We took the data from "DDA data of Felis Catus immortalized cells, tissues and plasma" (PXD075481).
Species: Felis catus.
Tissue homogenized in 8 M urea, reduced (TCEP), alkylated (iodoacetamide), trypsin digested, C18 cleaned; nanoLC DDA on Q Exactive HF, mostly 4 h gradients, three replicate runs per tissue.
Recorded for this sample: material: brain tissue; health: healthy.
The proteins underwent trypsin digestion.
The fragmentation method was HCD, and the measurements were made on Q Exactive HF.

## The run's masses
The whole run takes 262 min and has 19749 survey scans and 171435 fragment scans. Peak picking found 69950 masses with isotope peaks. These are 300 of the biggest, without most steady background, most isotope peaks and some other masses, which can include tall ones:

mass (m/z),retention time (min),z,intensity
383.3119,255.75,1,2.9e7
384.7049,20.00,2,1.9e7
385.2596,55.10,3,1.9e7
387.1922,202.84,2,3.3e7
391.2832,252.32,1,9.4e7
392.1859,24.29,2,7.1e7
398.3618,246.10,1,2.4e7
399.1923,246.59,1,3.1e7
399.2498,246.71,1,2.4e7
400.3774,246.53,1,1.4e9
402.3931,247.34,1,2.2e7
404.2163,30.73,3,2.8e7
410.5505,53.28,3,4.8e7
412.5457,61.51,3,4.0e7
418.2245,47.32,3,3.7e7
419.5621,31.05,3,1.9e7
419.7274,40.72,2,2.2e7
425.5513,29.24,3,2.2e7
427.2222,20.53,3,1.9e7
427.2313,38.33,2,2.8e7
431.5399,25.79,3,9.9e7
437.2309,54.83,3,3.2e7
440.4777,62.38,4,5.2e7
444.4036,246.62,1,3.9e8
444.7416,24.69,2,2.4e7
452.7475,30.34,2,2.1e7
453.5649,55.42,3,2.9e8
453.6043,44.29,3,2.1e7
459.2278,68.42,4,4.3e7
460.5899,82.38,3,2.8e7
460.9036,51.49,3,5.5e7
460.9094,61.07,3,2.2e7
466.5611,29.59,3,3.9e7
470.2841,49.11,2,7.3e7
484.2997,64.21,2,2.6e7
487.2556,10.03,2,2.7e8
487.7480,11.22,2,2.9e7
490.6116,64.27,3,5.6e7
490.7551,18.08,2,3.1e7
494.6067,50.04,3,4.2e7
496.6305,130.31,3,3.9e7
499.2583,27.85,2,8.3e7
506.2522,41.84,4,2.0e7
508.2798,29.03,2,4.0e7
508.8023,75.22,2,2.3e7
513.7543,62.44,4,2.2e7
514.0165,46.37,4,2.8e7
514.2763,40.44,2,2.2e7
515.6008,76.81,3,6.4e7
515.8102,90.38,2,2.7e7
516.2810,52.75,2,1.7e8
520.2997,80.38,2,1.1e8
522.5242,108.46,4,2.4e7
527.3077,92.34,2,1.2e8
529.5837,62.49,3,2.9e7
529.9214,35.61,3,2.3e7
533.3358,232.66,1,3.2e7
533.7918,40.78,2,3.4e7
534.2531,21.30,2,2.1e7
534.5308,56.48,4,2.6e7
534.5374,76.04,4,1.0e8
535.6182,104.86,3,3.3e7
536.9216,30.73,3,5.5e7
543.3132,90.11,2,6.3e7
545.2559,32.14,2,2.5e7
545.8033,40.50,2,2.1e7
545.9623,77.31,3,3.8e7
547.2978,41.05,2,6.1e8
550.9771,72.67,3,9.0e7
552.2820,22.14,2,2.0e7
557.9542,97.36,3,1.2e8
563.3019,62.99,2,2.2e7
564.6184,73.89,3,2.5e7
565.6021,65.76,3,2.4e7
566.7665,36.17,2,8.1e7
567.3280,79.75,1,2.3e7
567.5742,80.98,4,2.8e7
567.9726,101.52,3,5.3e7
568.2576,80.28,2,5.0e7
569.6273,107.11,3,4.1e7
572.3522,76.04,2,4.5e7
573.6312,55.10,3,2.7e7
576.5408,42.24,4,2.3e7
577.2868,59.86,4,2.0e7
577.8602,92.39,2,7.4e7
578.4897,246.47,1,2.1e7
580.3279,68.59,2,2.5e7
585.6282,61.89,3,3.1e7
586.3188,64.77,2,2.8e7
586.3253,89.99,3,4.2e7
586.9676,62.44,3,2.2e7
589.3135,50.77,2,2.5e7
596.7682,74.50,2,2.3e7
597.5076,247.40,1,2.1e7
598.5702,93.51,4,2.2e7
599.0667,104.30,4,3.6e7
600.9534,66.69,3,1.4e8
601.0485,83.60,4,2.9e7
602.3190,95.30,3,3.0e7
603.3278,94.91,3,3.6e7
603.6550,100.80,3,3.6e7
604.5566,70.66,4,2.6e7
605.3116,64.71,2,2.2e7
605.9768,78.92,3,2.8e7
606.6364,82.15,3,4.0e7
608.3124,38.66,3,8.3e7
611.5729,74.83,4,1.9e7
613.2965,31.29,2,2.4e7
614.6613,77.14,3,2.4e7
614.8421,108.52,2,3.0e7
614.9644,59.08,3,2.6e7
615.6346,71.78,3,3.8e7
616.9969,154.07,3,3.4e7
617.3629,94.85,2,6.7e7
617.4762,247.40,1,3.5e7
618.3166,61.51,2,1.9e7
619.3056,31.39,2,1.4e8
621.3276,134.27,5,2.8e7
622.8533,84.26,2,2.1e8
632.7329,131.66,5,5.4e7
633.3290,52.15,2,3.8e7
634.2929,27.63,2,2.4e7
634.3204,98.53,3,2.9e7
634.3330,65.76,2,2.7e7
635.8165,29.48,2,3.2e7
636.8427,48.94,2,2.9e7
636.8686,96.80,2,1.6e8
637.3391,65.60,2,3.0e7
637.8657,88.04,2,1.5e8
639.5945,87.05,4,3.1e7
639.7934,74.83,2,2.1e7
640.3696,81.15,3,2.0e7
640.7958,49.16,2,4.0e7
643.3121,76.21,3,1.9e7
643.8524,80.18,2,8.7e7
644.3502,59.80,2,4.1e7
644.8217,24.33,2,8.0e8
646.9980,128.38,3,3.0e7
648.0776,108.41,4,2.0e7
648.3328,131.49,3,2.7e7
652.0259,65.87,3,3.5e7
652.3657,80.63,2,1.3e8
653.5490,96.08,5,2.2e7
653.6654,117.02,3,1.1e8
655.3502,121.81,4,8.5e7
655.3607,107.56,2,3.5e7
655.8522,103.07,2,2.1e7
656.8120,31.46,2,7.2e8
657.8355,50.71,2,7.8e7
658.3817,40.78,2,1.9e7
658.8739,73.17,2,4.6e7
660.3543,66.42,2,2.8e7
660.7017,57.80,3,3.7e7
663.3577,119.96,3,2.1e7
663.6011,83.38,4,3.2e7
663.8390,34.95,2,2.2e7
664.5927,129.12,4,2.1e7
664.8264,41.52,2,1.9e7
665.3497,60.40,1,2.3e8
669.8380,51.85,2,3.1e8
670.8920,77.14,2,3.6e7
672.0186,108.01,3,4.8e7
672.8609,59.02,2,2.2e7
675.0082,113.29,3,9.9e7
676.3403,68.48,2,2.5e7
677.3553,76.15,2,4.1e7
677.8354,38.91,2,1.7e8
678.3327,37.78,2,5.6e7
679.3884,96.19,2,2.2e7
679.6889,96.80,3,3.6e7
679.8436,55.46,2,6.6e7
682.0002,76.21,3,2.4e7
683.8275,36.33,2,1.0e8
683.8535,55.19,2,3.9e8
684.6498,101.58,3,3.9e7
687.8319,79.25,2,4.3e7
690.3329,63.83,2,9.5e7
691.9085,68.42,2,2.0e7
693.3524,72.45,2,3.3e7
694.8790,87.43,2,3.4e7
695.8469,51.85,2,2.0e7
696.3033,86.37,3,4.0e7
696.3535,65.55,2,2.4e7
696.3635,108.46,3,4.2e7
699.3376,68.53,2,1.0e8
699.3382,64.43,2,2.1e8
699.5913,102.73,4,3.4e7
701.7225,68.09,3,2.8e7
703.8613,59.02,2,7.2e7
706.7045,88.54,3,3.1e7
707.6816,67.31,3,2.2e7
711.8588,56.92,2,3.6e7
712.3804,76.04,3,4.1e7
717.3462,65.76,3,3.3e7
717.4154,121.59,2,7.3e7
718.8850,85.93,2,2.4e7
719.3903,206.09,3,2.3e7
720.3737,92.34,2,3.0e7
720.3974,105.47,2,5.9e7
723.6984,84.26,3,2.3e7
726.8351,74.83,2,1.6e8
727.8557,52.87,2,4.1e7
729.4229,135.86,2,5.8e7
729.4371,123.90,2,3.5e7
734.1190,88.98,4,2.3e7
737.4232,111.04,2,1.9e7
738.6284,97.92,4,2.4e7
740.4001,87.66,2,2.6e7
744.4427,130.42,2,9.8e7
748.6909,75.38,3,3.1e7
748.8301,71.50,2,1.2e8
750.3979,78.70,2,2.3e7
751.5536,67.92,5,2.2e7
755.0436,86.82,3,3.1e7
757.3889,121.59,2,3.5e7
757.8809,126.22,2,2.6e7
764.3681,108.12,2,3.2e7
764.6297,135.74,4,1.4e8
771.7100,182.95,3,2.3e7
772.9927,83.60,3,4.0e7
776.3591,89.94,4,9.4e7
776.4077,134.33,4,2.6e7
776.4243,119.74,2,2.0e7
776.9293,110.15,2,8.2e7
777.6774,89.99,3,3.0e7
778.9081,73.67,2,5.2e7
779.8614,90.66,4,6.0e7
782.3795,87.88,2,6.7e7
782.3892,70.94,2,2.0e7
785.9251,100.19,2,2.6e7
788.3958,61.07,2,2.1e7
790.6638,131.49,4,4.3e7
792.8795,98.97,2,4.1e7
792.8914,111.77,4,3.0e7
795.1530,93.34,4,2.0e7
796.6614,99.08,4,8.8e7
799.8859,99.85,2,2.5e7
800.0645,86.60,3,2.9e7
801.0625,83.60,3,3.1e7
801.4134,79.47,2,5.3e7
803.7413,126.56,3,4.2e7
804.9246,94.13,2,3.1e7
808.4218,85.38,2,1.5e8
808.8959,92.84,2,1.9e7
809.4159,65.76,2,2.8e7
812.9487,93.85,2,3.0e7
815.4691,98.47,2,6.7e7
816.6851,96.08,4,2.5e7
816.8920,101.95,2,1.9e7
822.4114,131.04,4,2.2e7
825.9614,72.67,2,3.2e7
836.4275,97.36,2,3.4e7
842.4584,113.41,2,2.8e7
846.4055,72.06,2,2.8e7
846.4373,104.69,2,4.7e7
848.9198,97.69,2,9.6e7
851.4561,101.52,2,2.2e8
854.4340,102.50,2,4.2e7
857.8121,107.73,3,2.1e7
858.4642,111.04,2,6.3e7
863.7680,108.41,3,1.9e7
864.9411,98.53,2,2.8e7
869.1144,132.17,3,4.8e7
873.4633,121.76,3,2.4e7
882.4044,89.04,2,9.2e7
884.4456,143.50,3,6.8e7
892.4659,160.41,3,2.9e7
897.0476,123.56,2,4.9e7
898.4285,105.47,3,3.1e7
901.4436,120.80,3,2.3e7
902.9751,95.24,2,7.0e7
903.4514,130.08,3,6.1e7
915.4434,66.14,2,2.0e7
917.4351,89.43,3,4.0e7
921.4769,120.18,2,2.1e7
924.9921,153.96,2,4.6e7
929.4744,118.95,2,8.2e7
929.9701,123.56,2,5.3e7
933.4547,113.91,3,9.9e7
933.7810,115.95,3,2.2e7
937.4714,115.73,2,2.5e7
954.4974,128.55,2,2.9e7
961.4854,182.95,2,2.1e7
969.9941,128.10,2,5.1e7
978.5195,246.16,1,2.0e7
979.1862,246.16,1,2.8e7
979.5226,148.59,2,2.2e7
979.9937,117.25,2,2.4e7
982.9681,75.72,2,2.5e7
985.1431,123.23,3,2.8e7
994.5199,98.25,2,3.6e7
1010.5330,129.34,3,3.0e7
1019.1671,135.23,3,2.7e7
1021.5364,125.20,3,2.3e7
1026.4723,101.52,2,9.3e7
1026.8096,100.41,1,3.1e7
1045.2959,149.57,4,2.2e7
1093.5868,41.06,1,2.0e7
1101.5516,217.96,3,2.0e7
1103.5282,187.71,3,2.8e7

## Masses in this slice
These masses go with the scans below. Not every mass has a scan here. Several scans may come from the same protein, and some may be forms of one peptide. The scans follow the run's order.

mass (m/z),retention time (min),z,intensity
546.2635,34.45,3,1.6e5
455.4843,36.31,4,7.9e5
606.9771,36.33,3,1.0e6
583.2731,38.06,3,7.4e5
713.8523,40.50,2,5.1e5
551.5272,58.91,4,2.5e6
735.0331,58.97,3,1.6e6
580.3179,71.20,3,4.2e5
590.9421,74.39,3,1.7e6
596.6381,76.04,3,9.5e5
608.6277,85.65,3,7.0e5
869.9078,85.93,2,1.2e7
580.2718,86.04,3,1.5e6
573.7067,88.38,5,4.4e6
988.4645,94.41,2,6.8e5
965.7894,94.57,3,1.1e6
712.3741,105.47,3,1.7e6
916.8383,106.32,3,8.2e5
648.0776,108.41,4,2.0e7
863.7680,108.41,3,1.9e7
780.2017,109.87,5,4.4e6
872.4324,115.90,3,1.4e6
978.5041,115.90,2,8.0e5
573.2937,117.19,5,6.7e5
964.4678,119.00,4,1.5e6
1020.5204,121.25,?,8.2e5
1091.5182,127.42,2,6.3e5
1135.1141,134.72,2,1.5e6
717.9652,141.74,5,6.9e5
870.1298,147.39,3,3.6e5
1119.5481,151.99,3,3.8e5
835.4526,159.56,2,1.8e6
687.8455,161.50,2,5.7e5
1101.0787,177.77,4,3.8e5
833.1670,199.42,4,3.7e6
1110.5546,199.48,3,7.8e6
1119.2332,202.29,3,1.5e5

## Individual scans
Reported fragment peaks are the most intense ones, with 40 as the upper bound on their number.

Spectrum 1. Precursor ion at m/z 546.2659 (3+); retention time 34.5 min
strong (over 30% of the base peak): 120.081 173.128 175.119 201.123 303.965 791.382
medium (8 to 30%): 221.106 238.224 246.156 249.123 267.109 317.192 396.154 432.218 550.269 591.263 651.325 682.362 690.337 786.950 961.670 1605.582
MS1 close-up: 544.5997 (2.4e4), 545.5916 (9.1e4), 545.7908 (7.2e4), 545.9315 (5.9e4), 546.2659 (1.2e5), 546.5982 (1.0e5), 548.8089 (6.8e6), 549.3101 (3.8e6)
Call: HEEVQFGQHLDAAR, 0.99
Fragment assignments:
- Imm-F, 120.081
- y1, 175.119
- y3, 317.192
- y2, 246.156
- y4, 432.218
- y6, 682.362
- b3, 396.154
- b2, 267.109

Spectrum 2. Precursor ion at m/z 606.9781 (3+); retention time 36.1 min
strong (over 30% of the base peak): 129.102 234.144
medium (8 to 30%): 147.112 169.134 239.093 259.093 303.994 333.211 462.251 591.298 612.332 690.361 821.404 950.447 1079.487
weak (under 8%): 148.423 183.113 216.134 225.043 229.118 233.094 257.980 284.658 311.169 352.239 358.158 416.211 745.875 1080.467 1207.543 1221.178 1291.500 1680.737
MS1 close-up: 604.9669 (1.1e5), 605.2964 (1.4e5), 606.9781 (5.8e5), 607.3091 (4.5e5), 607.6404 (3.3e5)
Call: KAESPVKEEMVEEVSK, 0.99
Fragment assignments:
- y1-H2O, 129.102
- y2, 234.144
- y6, 690.361
- b6, 612.332
- y3, 333.211
- y4, 462.251
- y7, 821.404
- y5, 591.298
- y8, 950.447
- y1, 147.112
- y9, 1079.487
- internal EE, 259.093
- b4, 416.211
- b2-NH3, 183.113
- internal VEE, 358.158
- internal VE, 229.118
- y2-H2O, 216.134
- y13 2+, 745.875
- b3-H2O, 311.169

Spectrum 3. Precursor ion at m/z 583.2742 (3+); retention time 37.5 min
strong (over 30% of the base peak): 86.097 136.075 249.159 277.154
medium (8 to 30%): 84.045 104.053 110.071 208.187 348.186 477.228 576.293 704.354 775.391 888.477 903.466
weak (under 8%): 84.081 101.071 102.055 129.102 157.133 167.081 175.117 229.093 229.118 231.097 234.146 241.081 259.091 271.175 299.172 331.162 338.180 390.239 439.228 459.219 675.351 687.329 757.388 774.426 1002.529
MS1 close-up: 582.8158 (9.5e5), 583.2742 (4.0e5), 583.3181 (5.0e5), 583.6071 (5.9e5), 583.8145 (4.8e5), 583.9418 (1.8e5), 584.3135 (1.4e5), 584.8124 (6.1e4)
Call: EEMQNNVEVVHTYR, 0.99
Fragment assignments:
- Imm-Y, 136.075
- Imm-M, 104.053
- y4, 576.293
- Imm-H, 110.071
- Imm-E-H2O, 84.045
- y7, 903.466
- y5, 675.351
- y3, 439.228
- a2, 231.097
- y6, 774.426
- a1, 102.055
- b2, 259.091
- b2-H2O, 241.081
- Imm-Q, 101.071
- y2, 338.180
- y1, 175.117
- y8, 1002.529
- y6-NH3, 757.388

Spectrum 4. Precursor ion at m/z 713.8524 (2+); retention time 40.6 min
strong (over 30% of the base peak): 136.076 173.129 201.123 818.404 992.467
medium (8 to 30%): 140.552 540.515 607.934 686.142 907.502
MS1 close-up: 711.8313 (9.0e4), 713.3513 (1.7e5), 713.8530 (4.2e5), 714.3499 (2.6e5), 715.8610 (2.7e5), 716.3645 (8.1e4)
Call: SLYASSPGGPYATR, 0.60
Fragment assignments:
- Imm-Y, 136.076
- y8, 818.404
- y10, 992.467
- a2, 173.129
- b2, 201.123

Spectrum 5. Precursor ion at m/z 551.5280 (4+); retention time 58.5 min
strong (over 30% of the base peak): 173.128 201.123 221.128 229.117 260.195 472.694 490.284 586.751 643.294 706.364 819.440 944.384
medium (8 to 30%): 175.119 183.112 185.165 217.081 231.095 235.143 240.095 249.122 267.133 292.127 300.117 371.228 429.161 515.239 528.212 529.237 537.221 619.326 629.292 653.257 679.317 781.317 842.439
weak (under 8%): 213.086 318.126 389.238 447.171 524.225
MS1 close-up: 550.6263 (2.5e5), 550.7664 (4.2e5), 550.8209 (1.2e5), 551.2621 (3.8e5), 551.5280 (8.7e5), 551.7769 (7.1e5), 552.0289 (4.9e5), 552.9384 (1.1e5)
Call: VEYQEDRHDLVISETELK, 0.99
Fragment assignments:
- y6, 706.364
- b9 2+, 586.751
- a2, 201.123
- y2, 260.195
- b2, 229.117
- b10 2+, 643.294
- y7, 819.440
- y4, 490.284
- y5, 619.326
- y14 2+, 842.439
- internal SET-H2O, 300.117
- internal ET, 231.095
- internal YQ, 292.127
- y3-H2O, 371.228
- internal SE, 217.081
- b8 2+, 529.237
- y3, 389.238
- internal ET-H2O, 213.086
- internal SET, 318.126
- internal SETE, 447.171

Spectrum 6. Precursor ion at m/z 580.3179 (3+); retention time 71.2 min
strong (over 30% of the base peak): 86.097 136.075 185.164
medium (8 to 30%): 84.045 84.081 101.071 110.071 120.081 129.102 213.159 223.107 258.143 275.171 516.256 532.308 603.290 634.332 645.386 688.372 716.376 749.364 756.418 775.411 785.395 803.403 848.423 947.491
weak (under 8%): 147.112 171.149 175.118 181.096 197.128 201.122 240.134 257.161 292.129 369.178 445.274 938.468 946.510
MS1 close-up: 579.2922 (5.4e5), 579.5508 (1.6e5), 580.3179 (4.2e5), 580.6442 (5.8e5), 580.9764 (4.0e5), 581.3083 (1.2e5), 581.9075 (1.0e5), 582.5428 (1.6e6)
Call: MRVESLSYQLSGLQK, 0.90
Fragment assignments:
- Imm-Y, 136.075
- Imm-L/I, 86.097
- b7, 803.403
- b7-H2O, 785.395
- y2-NH3, 258.143
- Imm-Q, 101.071
- y5, 532.308
- y1-H2O, 129.102
- Imm-E-H2O, 84.045
- y6, 645.386
- b5, 603.290
- y2, 275.171
- y7-NH3, 756.418
- Imm-K-NH3, 84.081
- b6, 716.376
- b4, 516.256
- a7, 775.411
- y2-H2O, 257.161
- y4, 445.274
- y1, 147.112
- internal SL, 201.122
- internal YQ, 292.129

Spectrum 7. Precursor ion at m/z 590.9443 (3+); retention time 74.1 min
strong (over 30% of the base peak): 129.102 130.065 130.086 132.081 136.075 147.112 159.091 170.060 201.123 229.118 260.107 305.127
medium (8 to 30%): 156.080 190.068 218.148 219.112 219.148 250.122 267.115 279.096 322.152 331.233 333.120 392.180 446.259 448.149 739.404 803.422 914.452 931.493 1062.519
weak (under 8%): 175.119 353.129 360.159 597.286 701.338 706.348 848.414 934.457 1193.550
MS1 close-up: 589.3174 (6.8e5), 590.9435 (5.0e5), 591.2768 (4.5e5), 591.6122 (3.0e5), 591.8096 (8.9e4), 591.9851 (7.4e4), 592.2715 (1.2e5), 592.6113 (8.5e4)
Call: WYDLMMQNKDDLAK, 0.99
Fragment assignments:
- Imm-W, 159.091
- Imm-Y, 136.075
- y1-H2O, 129.102
- y2-NH3, 201.123
- internal MQ, 260.107
- y1-NH3, 130.086
- y1, 147.112
- internal DL, 229.118
- a2, 322.152
- y2, 218.148
- y9, 1062.519
- y7, 803.422
- internal YDL, 392.180
- internal YD, 279.096
- y8-NH3, 914.452
- y3, 331.233
- y4, 446.259
- y8, 931.493
- internal DLM, 360.159
- y10, 1193.550
- y10 2+, 597.286

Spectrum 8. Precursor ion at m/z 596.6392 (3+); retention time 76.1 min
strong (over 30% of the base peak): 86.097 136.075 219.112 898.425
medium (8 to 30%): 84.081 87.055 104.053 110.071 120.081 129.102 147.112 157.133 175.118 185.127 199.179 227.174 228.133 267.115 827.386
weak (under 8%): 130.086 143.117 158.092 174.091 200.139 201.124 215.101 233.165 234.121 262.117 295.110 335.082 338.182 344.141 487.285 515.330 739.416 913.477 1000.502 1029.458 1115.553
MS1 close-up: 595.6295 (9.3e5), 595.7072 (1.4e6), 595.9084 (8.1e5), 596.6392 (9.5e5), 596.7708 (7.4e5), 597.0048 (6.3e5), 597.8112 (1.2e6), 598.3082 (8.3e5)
Call: ALNFNLDSSSSHLNLR, 0.90
Fragment assignments:
- Imm-L/I, 86.097
- a2, 157.133
- Imm-F, 120.081
- Imm-H, 110.071
- y1, 175.118
- Imm-N, 87.055
- b2, 185.127
- y4, 515.330
- y9, 1000.502
- y10, 1115.553
- y8, 913.477
- y1-NH3, 158.092
- y6, 739.416
- internal SHL, 338.182

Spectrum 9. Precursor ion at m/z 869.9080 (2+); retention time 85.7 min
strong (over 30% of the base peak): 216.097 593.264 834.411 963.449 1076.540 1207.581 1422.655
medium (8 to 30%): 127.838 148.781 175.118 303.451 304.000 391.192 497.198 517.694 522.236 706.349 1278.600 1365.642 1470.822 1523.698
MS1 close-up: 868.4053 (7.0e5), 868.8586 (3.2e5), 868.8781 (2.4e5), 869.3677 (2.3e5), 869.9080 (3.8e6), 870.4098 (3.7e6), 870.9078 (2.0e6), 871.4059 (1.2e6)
Call: TNTGSAMLEQIAMSER, 0.99
Fragment assignments:
- y9, 1076.540
- y8, 963.449
- b2, 216.097
- y10, 1207.581
- y7, 834.411
- y13, 1422.655
- y5, 593.264
- y11, 1278.600
- y6, 706.349
- y4, 522.236
- y12, 1365.642
- y1, 175.118
- y3, 391.192
- y14, 1523.698

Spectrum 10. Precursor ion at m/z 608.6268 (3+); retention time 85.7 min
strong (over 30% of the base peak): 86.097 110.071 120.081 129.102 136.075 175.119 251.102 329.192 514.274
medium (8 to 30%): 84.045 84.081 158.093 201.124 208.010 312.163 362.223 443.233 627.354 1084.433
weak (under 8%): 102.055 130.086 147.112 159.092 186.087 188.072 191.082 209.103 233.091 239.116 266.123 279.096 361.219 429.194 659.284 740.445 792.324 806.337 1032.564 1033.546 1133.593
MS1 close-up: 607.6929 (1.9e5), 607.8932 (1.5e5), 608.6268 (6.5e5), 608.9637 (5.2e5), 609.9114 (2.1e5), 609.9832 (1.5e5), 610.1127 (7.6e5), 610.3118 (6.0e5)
Call: DYFGAHTYELLANPGR, 0.99
Fragment assignments:
- Imm-L/I, 86.097
- a2, 251.102
- Imm-Y, 136.075
- Imm-H, 110.071
- Imm-F, 120.081
- y5, 514.274
- y1, 175.119
- y3, 329.192
- y3-NH3, 312.163
- y6, 627.354
- y4, 443.233
- y1-NH3, 158.093
- b9, 1084.433
- Imm-E-H2O, 84.045
- y10, 1133.593
- b2, 279.096
- internal AN, 186.087
- Imm-E, 102.055
- internal AH, 209.103
- y7, 740.445
- internal GAH, 266.123
- b7, 792.324

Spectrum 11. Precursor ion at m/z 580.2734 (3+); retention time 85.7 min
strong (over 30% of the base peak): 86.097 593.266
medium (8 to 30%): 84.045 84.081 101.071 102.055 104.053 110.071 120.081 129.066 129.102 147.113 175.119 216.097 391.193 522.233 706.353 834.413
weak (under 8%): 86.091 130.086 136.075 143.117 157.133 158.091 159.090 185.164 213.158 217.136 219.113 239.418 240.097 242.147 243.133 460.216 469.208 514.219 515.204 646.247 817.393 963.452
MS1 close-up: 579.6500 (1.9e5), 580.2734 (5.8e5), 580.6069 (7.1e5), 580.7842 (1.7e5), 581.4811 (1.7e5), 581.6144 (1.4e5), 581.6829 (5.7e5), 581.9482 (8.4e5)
Same neutral mass as scan 9, in a different charge state and at about the same time. Recurring here: scan 9's b2, y1, y3, y4, y5, y6, y7 and y8.
Call: TNTGSAMLEQIAMSER, 0.99
Fragment assignments:
- Imm-L/I, 86.097
- y5, 593.266
- Imm-E-H2O, 84.045
- y1, 175.119
- y4, 522.233
- y6, 706.353
- Imm-E, 102.055
- Imm-M, 104.053
- y3, 391.193
- b2, 216.097
- Imm-Q, 101.071
- y7, 834.413
- b7-NH3, 646.247
- internal LE, 243.133
- y1-NH3, 158.091
- internal QI, 242.147
- b6-NH3, 515.204
- b6-H2O, 514.219
- y8, 963.452
- y7-NH3, 817.393

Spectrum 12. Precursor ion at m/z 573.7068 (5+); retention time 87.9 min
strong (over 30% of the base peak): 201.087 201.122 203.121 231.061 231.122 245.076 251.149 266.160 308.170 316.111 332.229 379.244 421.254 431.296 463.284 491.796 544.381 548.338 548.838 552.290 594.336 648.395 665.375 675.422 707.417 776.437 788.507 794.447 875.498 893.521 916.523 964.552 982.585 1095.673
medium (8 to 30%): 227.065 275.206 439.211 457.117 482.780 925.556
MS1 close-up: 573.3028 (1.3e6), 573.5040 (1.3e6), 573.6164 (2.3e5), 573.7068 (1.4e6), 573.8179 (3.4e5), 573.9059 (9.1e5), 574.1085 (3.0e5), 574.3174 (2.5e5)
Call: KHISQISVAEDDDESLLGHVM[Oxidation]IVGKK, 0.70; else KHISQISVAEDDDESLLGH[Oxidation]VMIVGKK, 0.20
Localization is not certain.
Fragment assignments (best match):
- internal LGH, 308.170
- b8, 893.521
- y3, 332.229
- y4, 431.296
- b6, 707.417
- b5, 594.336
- b9, 964.552
- b7, 794.447
- y5, 544.381
- b3, 379.244
- b7-H2O, 776.437
- b8-H2O, 875.498
- internal LLGH, 421.254
- b2, 266.160
- internal AED, 316.111
- y2, 275.206
- b9 2+, 482.780

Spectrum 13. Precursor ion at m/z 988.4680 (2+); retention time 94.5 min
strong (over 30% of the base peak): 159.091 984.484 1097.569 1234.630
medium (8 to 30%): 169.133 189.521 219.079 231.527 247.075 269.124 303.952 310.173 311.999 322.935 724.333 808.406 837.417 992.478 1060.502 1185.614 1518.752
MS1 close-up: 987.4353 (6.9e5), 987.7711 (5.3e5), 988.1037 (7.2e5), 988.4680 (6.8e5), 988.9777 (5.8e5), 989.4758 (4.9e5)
Call: DMNPGNLHLFINAYNSR, 0.99
Fragment assignments:
- y10, 1234.630
- y9, 1097.569
- y8, 984.484
- y7, 837.417
- internal NPG, 269.124
- y13, 1518.752
- y6, 724.333
- y14 2+, 808.406
- a2, 219.079
- b2, 247.075

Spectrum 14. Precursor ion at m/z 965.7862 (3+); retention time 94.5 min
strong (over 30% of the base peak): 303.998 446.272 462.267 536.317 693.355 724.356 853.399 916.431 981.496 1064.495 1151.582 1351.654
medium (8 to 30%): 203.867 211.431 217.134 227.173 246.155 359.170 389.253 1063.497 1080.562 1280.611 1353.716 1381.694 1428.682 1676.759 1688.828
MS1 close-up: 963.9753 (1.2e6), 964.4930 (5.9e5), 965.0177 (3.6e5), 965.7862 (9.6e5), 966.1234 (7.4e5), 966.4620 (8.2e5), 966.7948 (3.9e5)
Call: LLEAHEEQNSEAYTEAVKEFDSISR, 0.90
Fragment assignments:
- y8, 981.496
- y7, 853.399
- y4, 462.267
- y6, 724.356
- b9, 1064.495
- y10, 1151.582
- b6, 693.355
- y16 2+, 916.431
- y9, 1080.562
- y12, 1381.694
- b2, 227.173

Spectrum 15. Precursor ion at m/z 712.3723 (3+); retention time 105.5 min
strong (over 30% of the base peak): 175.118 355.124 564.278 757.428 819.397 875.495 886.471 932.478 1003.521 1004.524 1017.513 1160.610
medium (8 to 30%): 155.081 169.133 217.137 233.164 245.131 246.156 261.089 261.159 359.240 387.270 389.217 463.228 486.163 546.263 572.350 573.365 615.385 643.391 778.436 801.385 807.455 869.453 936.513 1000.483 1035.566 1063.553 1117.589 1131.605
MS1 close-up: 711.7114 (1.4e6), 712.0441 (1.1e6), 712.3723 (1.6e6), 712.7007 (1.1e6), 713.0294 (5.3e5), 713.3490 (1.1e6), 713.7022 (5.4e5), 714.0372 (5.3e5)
Call: EGADMLMVKPGMPYLDIVR, 0.90
Fragment assignments:
- y10, 1160.610
- y7, 875.495
- y18 2+, 1003.521
- b4-H2O, 355.124
- y1, 175.118
- y3, 387.270
- y5, 615.385
- b5-H2O, 486.163
- y9, 1063.553
- y14-H2O 2+, 807.455
- y6, 778.436

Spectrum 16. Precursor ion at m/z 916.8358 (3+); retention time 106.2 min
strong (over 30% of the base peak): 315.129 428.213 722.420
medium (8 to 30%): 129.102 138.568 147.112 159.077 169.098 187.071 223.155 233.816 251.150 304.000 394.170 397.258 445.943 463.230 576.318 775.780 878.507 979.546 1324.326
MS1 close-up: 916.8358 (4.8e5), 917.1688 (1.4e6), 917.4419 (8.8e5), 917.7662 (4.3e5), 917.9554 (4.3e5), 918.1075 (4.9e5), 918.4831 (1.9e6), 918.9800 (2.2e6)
Call: DAQLITVDEKLDITTLTGVPVEHIK, 0.90
Fragment assignments:
- b3, 315.129
- y6, 722.420
- b4, 428.213
- internal PVEH, 463.230
- y3, 397.258
- b2, 187.071
- y9, 979.546
- internal HI, 251.150
- y1-H2O, 129.102
- a2, 159.077
- y8, 878.507
- y1, 147.112
- internal HI-CO, 223.155

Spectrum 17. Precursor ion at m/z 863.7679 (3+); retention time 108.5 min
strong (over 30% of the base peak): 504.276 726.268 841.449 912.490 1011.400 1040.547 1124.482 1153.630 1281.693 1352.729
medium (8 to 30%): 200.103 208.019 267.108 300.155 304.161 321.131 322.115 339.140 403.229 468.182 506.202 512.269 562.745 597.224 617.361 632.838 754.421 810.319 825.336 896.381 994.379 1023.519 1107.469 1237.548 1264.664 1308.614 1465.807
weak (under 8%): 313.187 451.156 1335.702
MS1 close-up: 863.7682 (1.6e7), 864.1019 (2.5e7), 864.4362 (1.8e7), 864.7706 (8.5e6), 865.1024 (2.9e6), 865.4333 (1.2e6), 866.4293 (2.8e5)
Call: SNHEEEVADLLAQIQASHITVER, 0.99
Fragment assignments:
- y9, 1040.547
- b9, 1011.400
- y8, 912.490
- y10, 1153.630
- b10, 1124.482
- y7, 841.449
- y12, 1352.729
- y11, 1281.693
- y4, 504.276
- b6, 726.268
- b7, 825.336
- b3-H2O, 321.131
- b3, 339.140
- y5, 617.361
- y6, 754.421
- b4, 468.182
- b5, 597.224
- y9-NH3, 1023.519
- internal AQ, 200.103
- b9 2+, 506.202
- b10 2+, 562.745
- b12, 1308.614
- y13, 1465.807
- b8, 896.381
- y11-NH3, 1264.664
- b9-NH3, 994.379
- internal HE, 267.108
- y2, 304.161
- b3-NH3, 322.115
- y3, 403.229
- internal EVA, 300.155
- y11-NH3 2+, 632.838
- b4-NH3, 451.156
- internal LAQ, 313.187
- y12-NH3, 1335.702

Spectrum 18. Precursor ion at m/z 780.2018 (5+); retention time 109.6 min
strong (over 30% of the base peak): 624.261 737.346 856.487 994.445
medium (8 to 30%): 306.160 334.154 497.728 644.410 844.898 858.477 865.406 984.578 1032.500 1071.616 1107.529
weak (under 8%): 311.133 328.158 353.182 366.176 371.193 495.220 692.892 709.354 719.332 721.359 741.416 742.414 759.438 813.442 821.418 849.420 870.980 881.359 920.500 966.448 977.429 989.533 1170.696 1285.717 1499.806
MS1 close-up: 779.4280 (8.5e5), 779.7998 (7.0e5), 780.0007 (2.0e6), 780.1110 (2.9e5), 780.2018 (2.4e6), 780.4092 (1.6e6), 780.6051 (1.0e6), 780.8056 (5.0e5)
Call: LHDEEIQELQAQIQDQHVQIDVDVSKPDLTAALR isolated at M+2, 0.75; else LHDEEIQELQAQ[Deamidated]IQDQHVQIDVDVSKPDLTAALR isolated at M+1, 0.05; else LHDEEIQELQAQIQDQ[Deamidated]HVQIDVDVSKPDLTAALR isolated at M+1, 0.05; else LHDEEIQELQAQIQ[Deamidated]DQHVQIDVDVSKPDLTAALR isolated at M+1, 0.05
A deamidated peptide is hard to tell from a heavier isotope of the unmodified one.
Fragment assignments (best match):
- y8, 856.487
- b8, 994.445
- b5, 624.261
- b6, 737.346
- b7, 865.406
- y6, 644.410
- y10, 1071.616
- b9, 1107.529
- y9, 984.578
- b8 2+, 497.728
- a6, 709.354
- y12, 1285.717
- y11, 1170.696
- y7-NH3, 742.414
- b4, 495.220
- y14, 1499.806
- internal EIQ-H2O, 353.182
- y17 2+, 920.500
- internal QAQ, 328.158
- y7, 759.438
- y7-H2O, 741.416
- b6-H2O, 719.332
- y16 2+, 870.980
- b8-NH3, 977.429
- b3, 366.176
- a8, 966.448
- internal EIQ, 371.193
- y13 2+, 692.892

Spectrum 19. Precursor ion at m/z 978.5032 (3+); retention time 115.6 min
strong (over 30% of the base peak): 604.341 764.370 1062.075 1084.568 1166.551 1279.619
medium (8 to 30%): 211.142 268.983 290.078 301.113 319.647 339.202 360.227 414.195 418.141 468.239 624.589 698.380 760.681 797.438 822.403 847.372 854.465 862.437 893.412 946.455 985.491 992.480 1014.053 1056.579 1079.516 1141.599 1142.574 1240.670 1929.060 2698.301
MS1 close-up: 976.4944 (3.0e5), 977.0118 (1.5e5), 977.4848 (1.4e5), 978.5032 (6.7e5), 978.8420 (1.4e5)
Call: VAERLEVGMVGVNEGLISSVEC[Carbamidomethyl]PFGGVK isolated at M+1, 0.90; else VAERLEVGMVGVN[Deamidated]EGLISSVEC[Carbamidomethyl]PFGGVK, 0.05
A deamidated peptide is hard to tell from a heavier isotope of the unmodified one.
Fragment assignments (best match):
- y11, 1166.551
- y6, 604.341
- y12, 1279.619
- y7, 764.370
- b10, 1084.568
- internal NEG, 301.113
- b9, 985.491
- y10, 1079.516
- b11, 1141.599
- y4, 360.227
- b6, 698.380
- y8, 893.412
- b12, 1240.670
- b8, 854.465
- a10, 1056.579
- b7, 797.438
- y9, 992.480
- internal EC[Carbamidomethyl], 290.078
- internal NEGL, 414.195

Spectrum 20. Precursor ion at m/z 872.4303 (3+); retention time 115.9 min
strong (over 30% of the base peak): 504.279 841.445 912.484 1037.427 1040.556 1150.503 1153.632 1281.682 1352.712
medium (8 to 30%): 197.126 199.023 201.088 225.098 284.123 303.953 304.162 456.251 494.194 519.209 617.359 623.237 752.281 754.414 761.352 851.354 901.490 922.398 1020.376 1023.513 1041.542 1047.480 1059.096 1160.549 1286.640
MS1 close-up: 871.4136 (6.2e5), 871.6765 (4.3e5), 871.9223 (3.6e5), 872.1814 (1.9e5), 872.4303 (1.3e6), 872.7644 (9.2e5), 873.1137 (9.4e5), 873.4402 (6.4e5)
Compared with scan 17, the neutral mass is about 25.99 Da heavier. Recurring here: scan 17's y5, y6, y7, y8, y9, y10, y11 and y12. Moved by the same mass, divided by the ion's charge: that scan's b9 2+ to 519.209.
Call: [Delta:H(2)C(2)]-SNHEEEVADLLAQIQASHITVER, 0.80
Fragment assignments:
- y9, 1040.556
- b9, 1037.427
- y8, 912.484
- y10, 1153.632
- y11, 1281.682
- b10, 1150.503
- y7, 841.445
- y12, 1352.712
- y4, 504.279
- b6, 752.281
- b7, 851.354
- b5, 623.237
- internal SH, 225.098
- y6, 754.414
- y9-NH3, 1023.513
- b4, 494.194
- b9-NH3, 1020.376
- y5, 617.359
- b9 2+, 519.209
- y2, 304.162
- b8, 922.398

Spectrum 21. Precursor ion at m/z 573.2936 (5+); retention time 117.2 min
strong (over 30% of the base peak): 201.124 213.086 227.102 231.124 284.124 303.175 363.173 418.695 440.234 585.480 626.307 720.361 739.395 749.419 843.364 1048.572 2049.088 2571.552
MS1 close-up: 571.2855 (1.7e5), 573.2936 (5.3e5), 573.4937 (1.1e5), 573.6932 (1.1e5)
Call: DKHPELPLAVYHVSGEFAMLWHGAR isolated at M+2, 0.60
Fragment assignments:
- y5, 626.307
- b2-NH3, 227.102
- y4, 440.234
- y6, 739.395
- b3-H2O, 363.173
- b6, 720.361
- y3, 303.175

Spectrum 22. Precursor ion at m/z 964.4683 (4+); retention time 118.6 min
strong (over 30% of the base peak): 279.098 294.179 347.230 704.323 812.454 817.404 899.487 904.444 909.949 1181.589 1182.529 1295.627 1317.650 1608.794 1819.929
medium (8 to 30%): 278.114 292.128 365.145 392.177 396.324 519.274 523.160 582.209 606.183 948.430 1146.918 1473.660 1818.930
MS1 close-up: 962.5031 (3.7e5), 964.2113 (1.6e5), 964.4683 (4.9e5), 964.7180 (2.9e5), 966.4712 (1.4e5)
Call: YDISPDKEYALFSYNVEPIYQHSYTGYYVLSK isolated at M+2, 0.80; else YDISPDKEYALFSYN[Deamidated]VEPIYQHSYTGYYVLSK isolated at M+1, 0.10
A deamidated peptide is hard to tell from a heavier isotope of the unmodified one.
Fragment assignments (best match):
- y3, 347.230
- internal PDKEYA, 704.323
- b10, 1182.529
- y11, 1317.650
- b2, 279.098
- b11, 1295.627
- y15 2+, 909.949
- y15 13C, 1819.929
- y13, 1608.794
- b3, 392.177
- b8, 948.430
- y15, 1818.930
- internal SYN, 365.145

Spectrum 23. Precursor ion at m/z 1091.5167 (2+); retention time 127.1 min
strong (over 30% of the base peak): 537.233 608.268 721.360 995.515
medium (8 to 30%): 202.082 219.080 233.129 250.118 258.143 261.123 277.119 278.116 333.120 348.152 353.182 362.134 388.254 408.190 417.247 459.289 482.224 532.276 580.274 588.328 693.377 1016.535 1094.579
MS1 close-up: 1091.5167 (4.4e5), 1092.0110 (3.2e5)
Call: unassigned

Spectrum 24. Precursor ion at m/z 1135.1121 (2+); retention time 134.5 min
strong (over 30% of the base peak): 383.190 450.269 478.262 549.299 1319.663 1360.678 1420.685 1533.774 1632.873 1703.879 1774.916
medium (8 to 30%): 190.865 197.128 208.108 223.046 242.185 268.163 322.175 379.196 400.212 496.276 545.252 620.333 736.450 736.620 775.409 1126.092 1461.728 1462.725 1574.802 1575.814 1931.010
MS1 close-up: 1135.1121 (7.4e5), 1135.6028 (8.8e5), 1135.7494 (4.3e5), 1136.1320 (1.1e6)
Call: QPLGVAAVITPWNFPSAMITR, 0.90
Fragment assignments:
- y11, 1319.663
- y13, 1533.774
- b5-NH3, 478.262
- y15, 1703.879
- y12, 1420.685
- y16, 1774.916
- b6-NH3, 549.299
- p-H2O 2+, 1126.092
- b2-H2O, 208.108
- b4-NH3, 379.196
- y18, 1931.010
- y7, 775.409
- internal PLG, 268.163
- b3-NH3, 322.175
- b7-NH3, 620.333

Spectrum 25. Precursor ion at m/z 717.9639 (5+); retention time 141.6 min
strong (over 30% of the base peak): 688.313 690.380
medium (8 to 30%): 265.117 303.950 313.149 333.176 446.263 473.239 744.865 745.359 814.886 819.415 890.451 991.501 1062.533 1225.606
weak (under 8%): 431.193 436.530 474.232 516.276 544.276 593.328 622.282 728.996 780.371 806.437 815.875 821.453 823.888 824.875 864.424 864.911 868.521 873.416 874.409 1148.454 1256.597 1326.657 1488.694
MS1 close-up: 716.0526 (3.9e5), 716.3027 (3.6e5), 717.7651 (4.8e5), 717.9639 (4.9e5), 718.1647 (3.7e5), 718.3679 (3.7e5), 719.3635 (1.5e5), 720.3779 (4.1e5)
Call: VKVENHYDFQDIASVVALTQTYATAEPFIDAK isolated at M+2, 0.85; else VKVENHYDFQDIASVVALTQ[Deamidated]TYATAEPFIDAK isolated at M+1, 0.05
A deamidated peptide is hard to tell from a heavier isotope of the unmodified one.
Fragment assignments (best match):
- y6, 690.380
- b11 2+, 688.313
- y3, 333.176
- y9, 991.501
- y10, 1062.533
- b14-H2O 2+, 814.886
- y7, 819.415
- internal PFID, 473.239
- y8, 890.451
- b12 2+, 744.865
- y4, 446.263
- y11, 1225.606
- internal TY, 265.117
- b14 2+, 823.888
- y12, 1326.657
- b13 2+, 780.371
- internal PFIDA, 544.276
- y5, 593.328
- b15-H2O 2+, 864.424
- b15-NH3 2+, 864.911
- b15 2+, 873.416
- b12, 1488.694
- b10-NH3 2+, 622.282

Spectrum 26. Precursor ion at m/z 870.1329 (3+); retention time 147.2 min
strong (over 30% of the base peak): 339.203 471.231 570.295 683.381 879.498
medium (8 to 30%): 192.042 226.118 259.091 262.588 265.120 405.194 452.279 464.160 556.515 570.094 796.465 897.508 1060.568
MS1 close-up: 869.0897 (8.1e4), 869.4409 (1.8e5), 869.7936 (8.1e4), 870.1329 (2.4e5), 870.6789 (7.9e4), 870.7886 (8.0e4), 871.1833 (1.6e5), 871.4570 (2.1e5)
Call: RAGADVIITYYTPQLLQWLKEE isolated at M+1, 0.85
Fragment assignments:
- b7, 683.381
- b6, 570.295
- b5, 471.231
- internal PQL, 339.203
- b9-H2O, 879.498
- internal PQ, 226.118
- b10, 1060.568
- b8, 796.465
- y3, 405.194
- b9, 897.508
- y2-H2O, 259.091

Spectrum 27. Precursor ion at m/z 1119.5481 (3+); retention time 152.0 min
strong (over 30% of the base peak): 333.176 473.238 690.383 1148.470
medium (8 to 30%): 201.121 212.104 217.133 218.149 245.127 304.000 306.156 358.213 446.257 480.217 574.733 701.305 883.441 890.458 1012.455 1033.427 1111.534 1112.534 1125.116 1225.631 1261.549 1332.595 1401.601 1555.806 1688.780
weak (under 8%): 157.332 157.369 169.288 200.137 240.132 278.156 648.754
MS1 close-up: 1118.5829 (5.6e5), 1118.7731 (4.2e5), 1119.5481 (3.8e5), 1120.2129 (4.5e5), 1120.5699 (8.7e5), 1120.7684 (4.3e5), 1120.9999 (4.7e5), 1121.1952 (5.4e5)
Call: VENHYDFQDIASVVALTQTYATAEPFIDAK, 0.90
Fragment assignments:
- y6, 690.383
- b9, 1148.470
- internal PFID, 473.238
- y3, 333.176
- b10, 1261.549
- y2, 218.149
- b12-H2O 2+, 701.305
- internal PF, 245.127
- internal PF-CO, 217.133
- y8, 890.458
- b9 2+, 574.733
- b11, 1332.595
- y4, 446.257
- b12-H2O, 1401.601
- b8, 1033.427
- a2, 201.121
- b15, 1688.780
- b4, 480.217
- internal PFI, 358.213
- y11, 1225.631
- y2-H2O, 200.137

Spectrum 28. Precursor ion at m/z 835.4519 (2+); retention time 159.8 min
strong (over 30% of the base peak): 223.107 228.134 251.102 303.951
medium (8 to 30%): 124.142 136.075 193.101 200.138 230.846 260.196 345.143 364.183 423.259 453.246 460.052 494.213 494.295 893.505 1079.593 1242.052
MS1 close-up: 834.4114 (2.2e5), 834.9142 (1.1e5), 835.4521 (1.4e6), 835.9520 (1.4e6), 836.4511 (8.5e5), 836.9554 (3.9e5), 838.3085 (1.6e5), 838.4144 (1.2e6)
Call: SYLNIWSALQAYIK, 0.99
Fragment assignments:
- a2, 223.107
- b2, 251.102
- internal LN, 228.134
- Imm-Y, 136.075
- y4, 494.295
- y8, 893.505
- internal LN-CO, 200.138
- y9, 1079.593
- b3, 364.183
- y2, 260.196
- y3, 423.259

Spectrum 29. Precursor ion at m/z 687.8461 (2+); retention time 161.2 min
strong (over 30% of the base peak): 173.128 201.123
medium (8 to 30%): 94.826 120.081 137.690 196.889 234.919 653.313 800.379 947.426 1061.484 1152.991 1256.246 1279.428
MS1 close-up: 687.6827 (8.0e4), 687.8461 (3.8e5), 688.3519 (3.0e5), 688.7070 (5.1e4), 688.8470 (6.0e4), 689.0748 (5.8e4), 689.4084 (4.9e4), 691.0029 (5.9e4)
Call: SIINFFVECFR, 0.99
Fragment assignments:
- a2, 173.128
- b2, 201.123
- y6, 800.379
- y5, 653.313
- y8, 1061.484
- Imm-F, 120.081
- y7, 947.426

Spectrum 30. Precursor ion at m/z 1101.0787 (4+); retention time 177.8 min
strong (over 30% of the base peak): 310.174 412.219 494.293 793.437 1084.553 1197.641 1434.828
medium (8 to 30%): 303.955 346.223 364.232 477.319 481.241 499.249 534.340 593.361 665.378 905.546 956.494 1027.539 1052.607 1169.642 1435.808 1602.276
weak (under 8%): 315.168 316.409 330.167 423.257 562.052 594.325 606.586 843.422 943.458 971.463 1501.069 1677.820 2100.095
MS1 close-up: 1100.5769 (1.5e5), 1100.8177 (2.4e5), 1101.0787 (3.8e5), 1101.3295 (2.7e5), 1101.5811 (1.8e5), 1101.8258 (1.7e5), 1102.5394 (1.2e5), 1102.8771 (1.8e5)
Call: HLIIGMQYAGLPSINSLESIYNFC[Carbamidomethyl]DKPWVFAQLVAIYK isolated at M+2, 0.70; else HLIIGMQYAGLPSIN[Deamidated]SLESIYNFC[Carbamidomethyl]DKPWVFAQLVAIYK isolated at M+1, 0.10; else HLIIGMQYAGLPSINSLESIYN[Deamidated]FC[Carbamidomethyl]DKPWVFAQLVAIYK isolated at M+1, 0.10
A deamidated peptide is hard to tell from a heavier isotope of the unmodified one.
Fragment assignments (best match):
- b10, 1084.553
- b11, 1197.641
- b7, 793.437
- y12, 1434.828
- internal PSIN, 412.219
- y2, 310.174
- y4, 494.293
- b8, 956.494
- b3, 364.232
- b5, 534.340
- b6, 665.378
- y9, 1052.607
- b4, 477.319
- a11, 1169.642
- b9, 1027.539
- y8, 905.546
- internal PSINS, 499.249
- y5, 593.361
- b3-H2O, 346.223
- internal SIN, 315.168
- y3, 423.257
- internal SLE, 330.167

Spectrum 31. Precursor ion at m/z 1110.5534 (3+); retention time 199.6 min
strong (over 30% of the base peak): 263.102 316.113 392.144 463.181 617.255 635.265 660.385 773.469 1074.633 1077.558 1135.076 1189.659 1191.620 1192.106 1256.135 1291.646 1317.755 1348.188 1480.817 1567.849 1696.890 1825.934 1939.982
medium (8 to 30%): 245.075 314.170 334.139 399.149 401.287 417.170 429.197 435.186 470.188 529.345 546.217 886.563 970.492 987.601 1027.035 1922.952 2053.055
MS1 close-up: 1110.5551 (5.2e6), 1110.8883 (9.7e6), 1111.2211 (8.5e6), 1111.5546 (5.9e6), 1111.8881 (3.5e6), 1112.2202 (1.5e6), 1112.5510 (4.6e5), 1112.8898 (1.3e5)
Call: TAFDEAIAELDTLNEESYKDSTLIMQLLR, 0.99
Fragment assignments:
- y10, 1189.659
- y22 2+, 1291.646
- y9, 1074.633
- y13, 1567.849
- y11, 1317.755
- y5, 660.385
- y16, 1939.982
- y14, 1696.890
- internal DEA, 316.113
- y12, 1480.817
- internal AFDE, 463.181
- y18 2+, 1077.558
- b6-H2O, 617.255
- b6, 635.265
- internal FD, 263.102
- y20 2+, 1191.620
- y15, 1825.934
- y6, 773.469
- y21 2+, 1256.135
- y19 2+, 1135.076
- internal FDE, 392.144
- y23 2+, 1348.188
- b4, 435.186
- y16 2+, 970.492
- y4, 529.345
- internal DE, 245.075
- b5-H2O, 546.217
- y8, 987.601
- y16-NH3, 1922.952
- y17 2+, 1027.035
- internal EAI, 314.170
- internal DEAI, 429.197
- y3, 401.287
- y17, 2053.055
- internal AFD, 334.139

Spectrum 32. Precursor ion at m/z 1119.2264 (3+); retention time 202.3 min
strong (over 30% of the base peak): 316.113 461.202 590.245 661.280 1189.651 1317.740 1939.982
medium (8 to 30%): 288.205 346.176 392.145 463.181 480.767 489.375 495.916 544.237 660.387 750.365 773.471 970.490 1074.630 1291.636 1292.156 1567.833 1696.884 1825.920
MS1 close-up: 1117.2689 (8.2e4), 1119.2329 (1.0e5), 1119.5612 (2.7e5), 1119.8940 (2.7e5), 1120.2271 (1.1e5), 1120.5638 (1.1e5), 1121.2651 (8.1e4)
Compared with scan 31, this peptide measures about 26.02 Da heavier. Recurring here: that scan's y10, y11, y13, y14, y15, y16, y16 2+ and y22 2+. Moved by the same mass: that scan's b4 to 461.202, b6 to 661.280.
Call: [Delta:H(2)C(2)]-TAFDEAIAELDTLNEESYKDSTLIMQLLR, 0.90
Fragment assignments:
- b6, 661.280
- b5, 590.245
- b4, 461.202
- y10, 1189.651
- internal DEA, 316.113
- y16, 1939.982
- y11, 1317.740
- y13, 1567.833
- internal AFDE, 463.181
- y5, 660.387
- y9, 1074.630
- y14, 1696.884
- internal FDE, 392.145
- b3, 346.176
- y22 2+, 1291.636
- y6, 773.471
- y16 2+, 970.490
- y2, 288.205
- y15, 1825.920

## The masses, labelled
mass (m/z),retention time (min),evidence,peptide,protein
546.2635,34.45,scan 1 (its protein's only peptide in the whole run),HEEVQFGQHLDAAR,RIOX1 (rests on one peptide)
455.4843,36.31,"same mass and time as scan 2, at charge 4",KAESPVKEEMVEEVSK,NEFM
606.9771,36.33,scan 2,KAESPVKEEMVEEVSK,NEFM
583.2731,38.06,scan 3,EEMQNNVEVVHTYR,NDRG1
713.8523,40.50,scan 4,SLYASSPGGPYATR (uncertain),"VIM, if the peptide is right"
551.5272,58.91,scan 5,VEYQEDRHDLVISETELK,CAP2
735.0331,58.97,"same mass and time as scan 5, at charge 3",VEYQEDRHDLVISETELK,CAP2
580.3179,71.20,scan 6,MRVESLSYQLSGLQK,LMNB2
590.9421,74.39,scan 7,WYDLMMQNKDDLAK,ALDH5A1
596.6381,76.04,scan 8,ALNFNLDSSSSHLNLR,FSD1L
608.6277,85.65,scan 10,DYFGAHTYELLANPGR,PGD
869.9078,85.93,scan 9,TNTGSAMLEQIAMSER,SYN2
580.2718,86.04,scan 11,TNTGSAMLEQIAMSER,SYN2
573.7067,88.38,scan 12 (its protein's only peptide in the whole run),KHISQISVAEDDDESLLGHVM[Oxidation]IVGKK (site uncertain),HIT domain-containing protein (A0ABI7YU68) (rests on one peptide)
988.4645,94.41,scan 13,DMNPGNLHLFINAYNSR,NDRG1
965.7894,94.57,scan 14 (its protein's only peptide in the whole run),LLEAHEEQNSEAYTEAVKEFDSISR,NAPB (rests on one peptide)
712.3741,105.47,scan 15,EGADMLMVKPGMPYLDIVR,ALAD
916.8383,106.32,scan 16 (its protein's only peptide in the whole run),DAQLITVDEKLDITTLTGVPVEHIK,NDUFS4 (rests on one peptide)
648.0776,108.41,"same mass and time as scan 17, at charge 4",SNHEEEVADLLAQIQASHITVER,NEFM
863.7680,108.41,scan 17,SNHEEEVADLLAQIQASHITVER,NEFM
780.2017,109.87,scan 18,LHDEEIQELQAQIQDQHVQIDVDVSKPDLTAALR isolated at M+2 (uncertain),VIM
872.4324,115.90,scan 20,[Delta:H(2)C(2)]-SNHEEEVADLLAQIQASHITVER (uncertain),"NEFM, if the peptide is right"
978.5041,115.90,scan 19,VAERLEVGMVGVNEGLISSVEC[Carbamidomethyl]PFGGVK isolated at M+1,ALDH5A1
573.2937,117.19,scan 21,DKHPELPLAVYHVSGEFAMLWHGAR isolated at M+2 (uncertain),"ALAD, if the peptide is right"
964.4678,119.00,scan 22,YDISPDKEYALFSYNVEPIYQHSYTGYYVLSK isolated at M+2 (uncertain),DPP6
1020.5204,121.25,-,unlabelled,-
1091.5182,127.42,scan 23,unlabelled,-
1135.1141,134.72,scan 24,QPLGVAAVITPWNFPSAMITR,ALDH5A1
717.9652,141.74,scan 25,VKVENHYDFQDIASVVALTQTYATAEPFIDAK isolated at M+2,SYN2
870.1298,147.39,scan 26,RAGADVIITYYTPQLLQWLKEE isolated at M+1,ALAD
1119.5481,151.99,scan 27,VENHYDFQDIASVVALTQTYATAEPFIDAK,SYN2
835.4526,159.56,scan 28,SYLNIWSALQAYIK,CAP2
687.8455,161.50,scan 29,SIINFFVECFR,DPP6
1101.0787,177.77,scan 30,HLIIGMQYAGLPSINSLESIYNFC[Carbamidomethyl]DKPWVFAQLVAIYK isolated at M+2 (uncertain),SYN2
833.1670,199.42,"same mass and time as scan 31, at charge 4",TAFDEAIAELDTLNEESYKDSTLIMQLLR,YWHAB
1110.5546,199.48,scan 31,TAFDEAIAELDTLNEESYKDSTLIMQLLR,YWHAB
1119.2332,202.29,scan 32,[Delta:H(2)C(2)]-TAFDEAIAELDTLNEESYKDSTLIMQLLR,YWHAB

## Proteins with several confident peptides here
- Scans 2 and 17: 2 peptides of Neurofilament medium polypeptide (NEFM, A0ABI7YX24). These scans cover residues 236-258 and 680-695 of its 861 residues. Scan 20 may belong here too.
- Scans 3 and 13: 2 peptides of N-myc downstream-regulated gene 1 protein (NDRG1, A0ABI7WEZ7). These scans cover residues 208-221 and 227-243 of its 393 residues.
- Scans 5 and 28: 2 peptides of Adenylyl cyclase-associated protein (CAP2, A0ABI7YY55). These scans cover residues 303-316 and 450-467 of its 593 residues.
- Scans 7, 19 and 24: 3 peptides of Succinate-semialdehyde dehydrogenase (ALDH5A1, A0ABI7ZDB1). These scans cover residues 115-128, 181-201 and 469-496 of its 523 residues.
- Scans 9, 11, 25, 27 and 30: 4 peptides of Synapsin II (SYN2, A0ABI7WQI1). These scans cover residues 205-242, 285-316 and 342-357 of its 551 residues.
- Scans 15 and 26: 2 peptides of Delta-aminolevulinic acid dehydratase (ALAD, A0ABI7XYL0). These scans cover residues 244-262 and 309-330 of its 330 residues. Scan 21 may belong here too.
- Scans 22 and 29: 2 peptides of A-type potassium channel modulatory protein DPP6 (DPP6, A0ABI7VU36). These scans cover residues 192-223 and 838-848 of its 865 residues.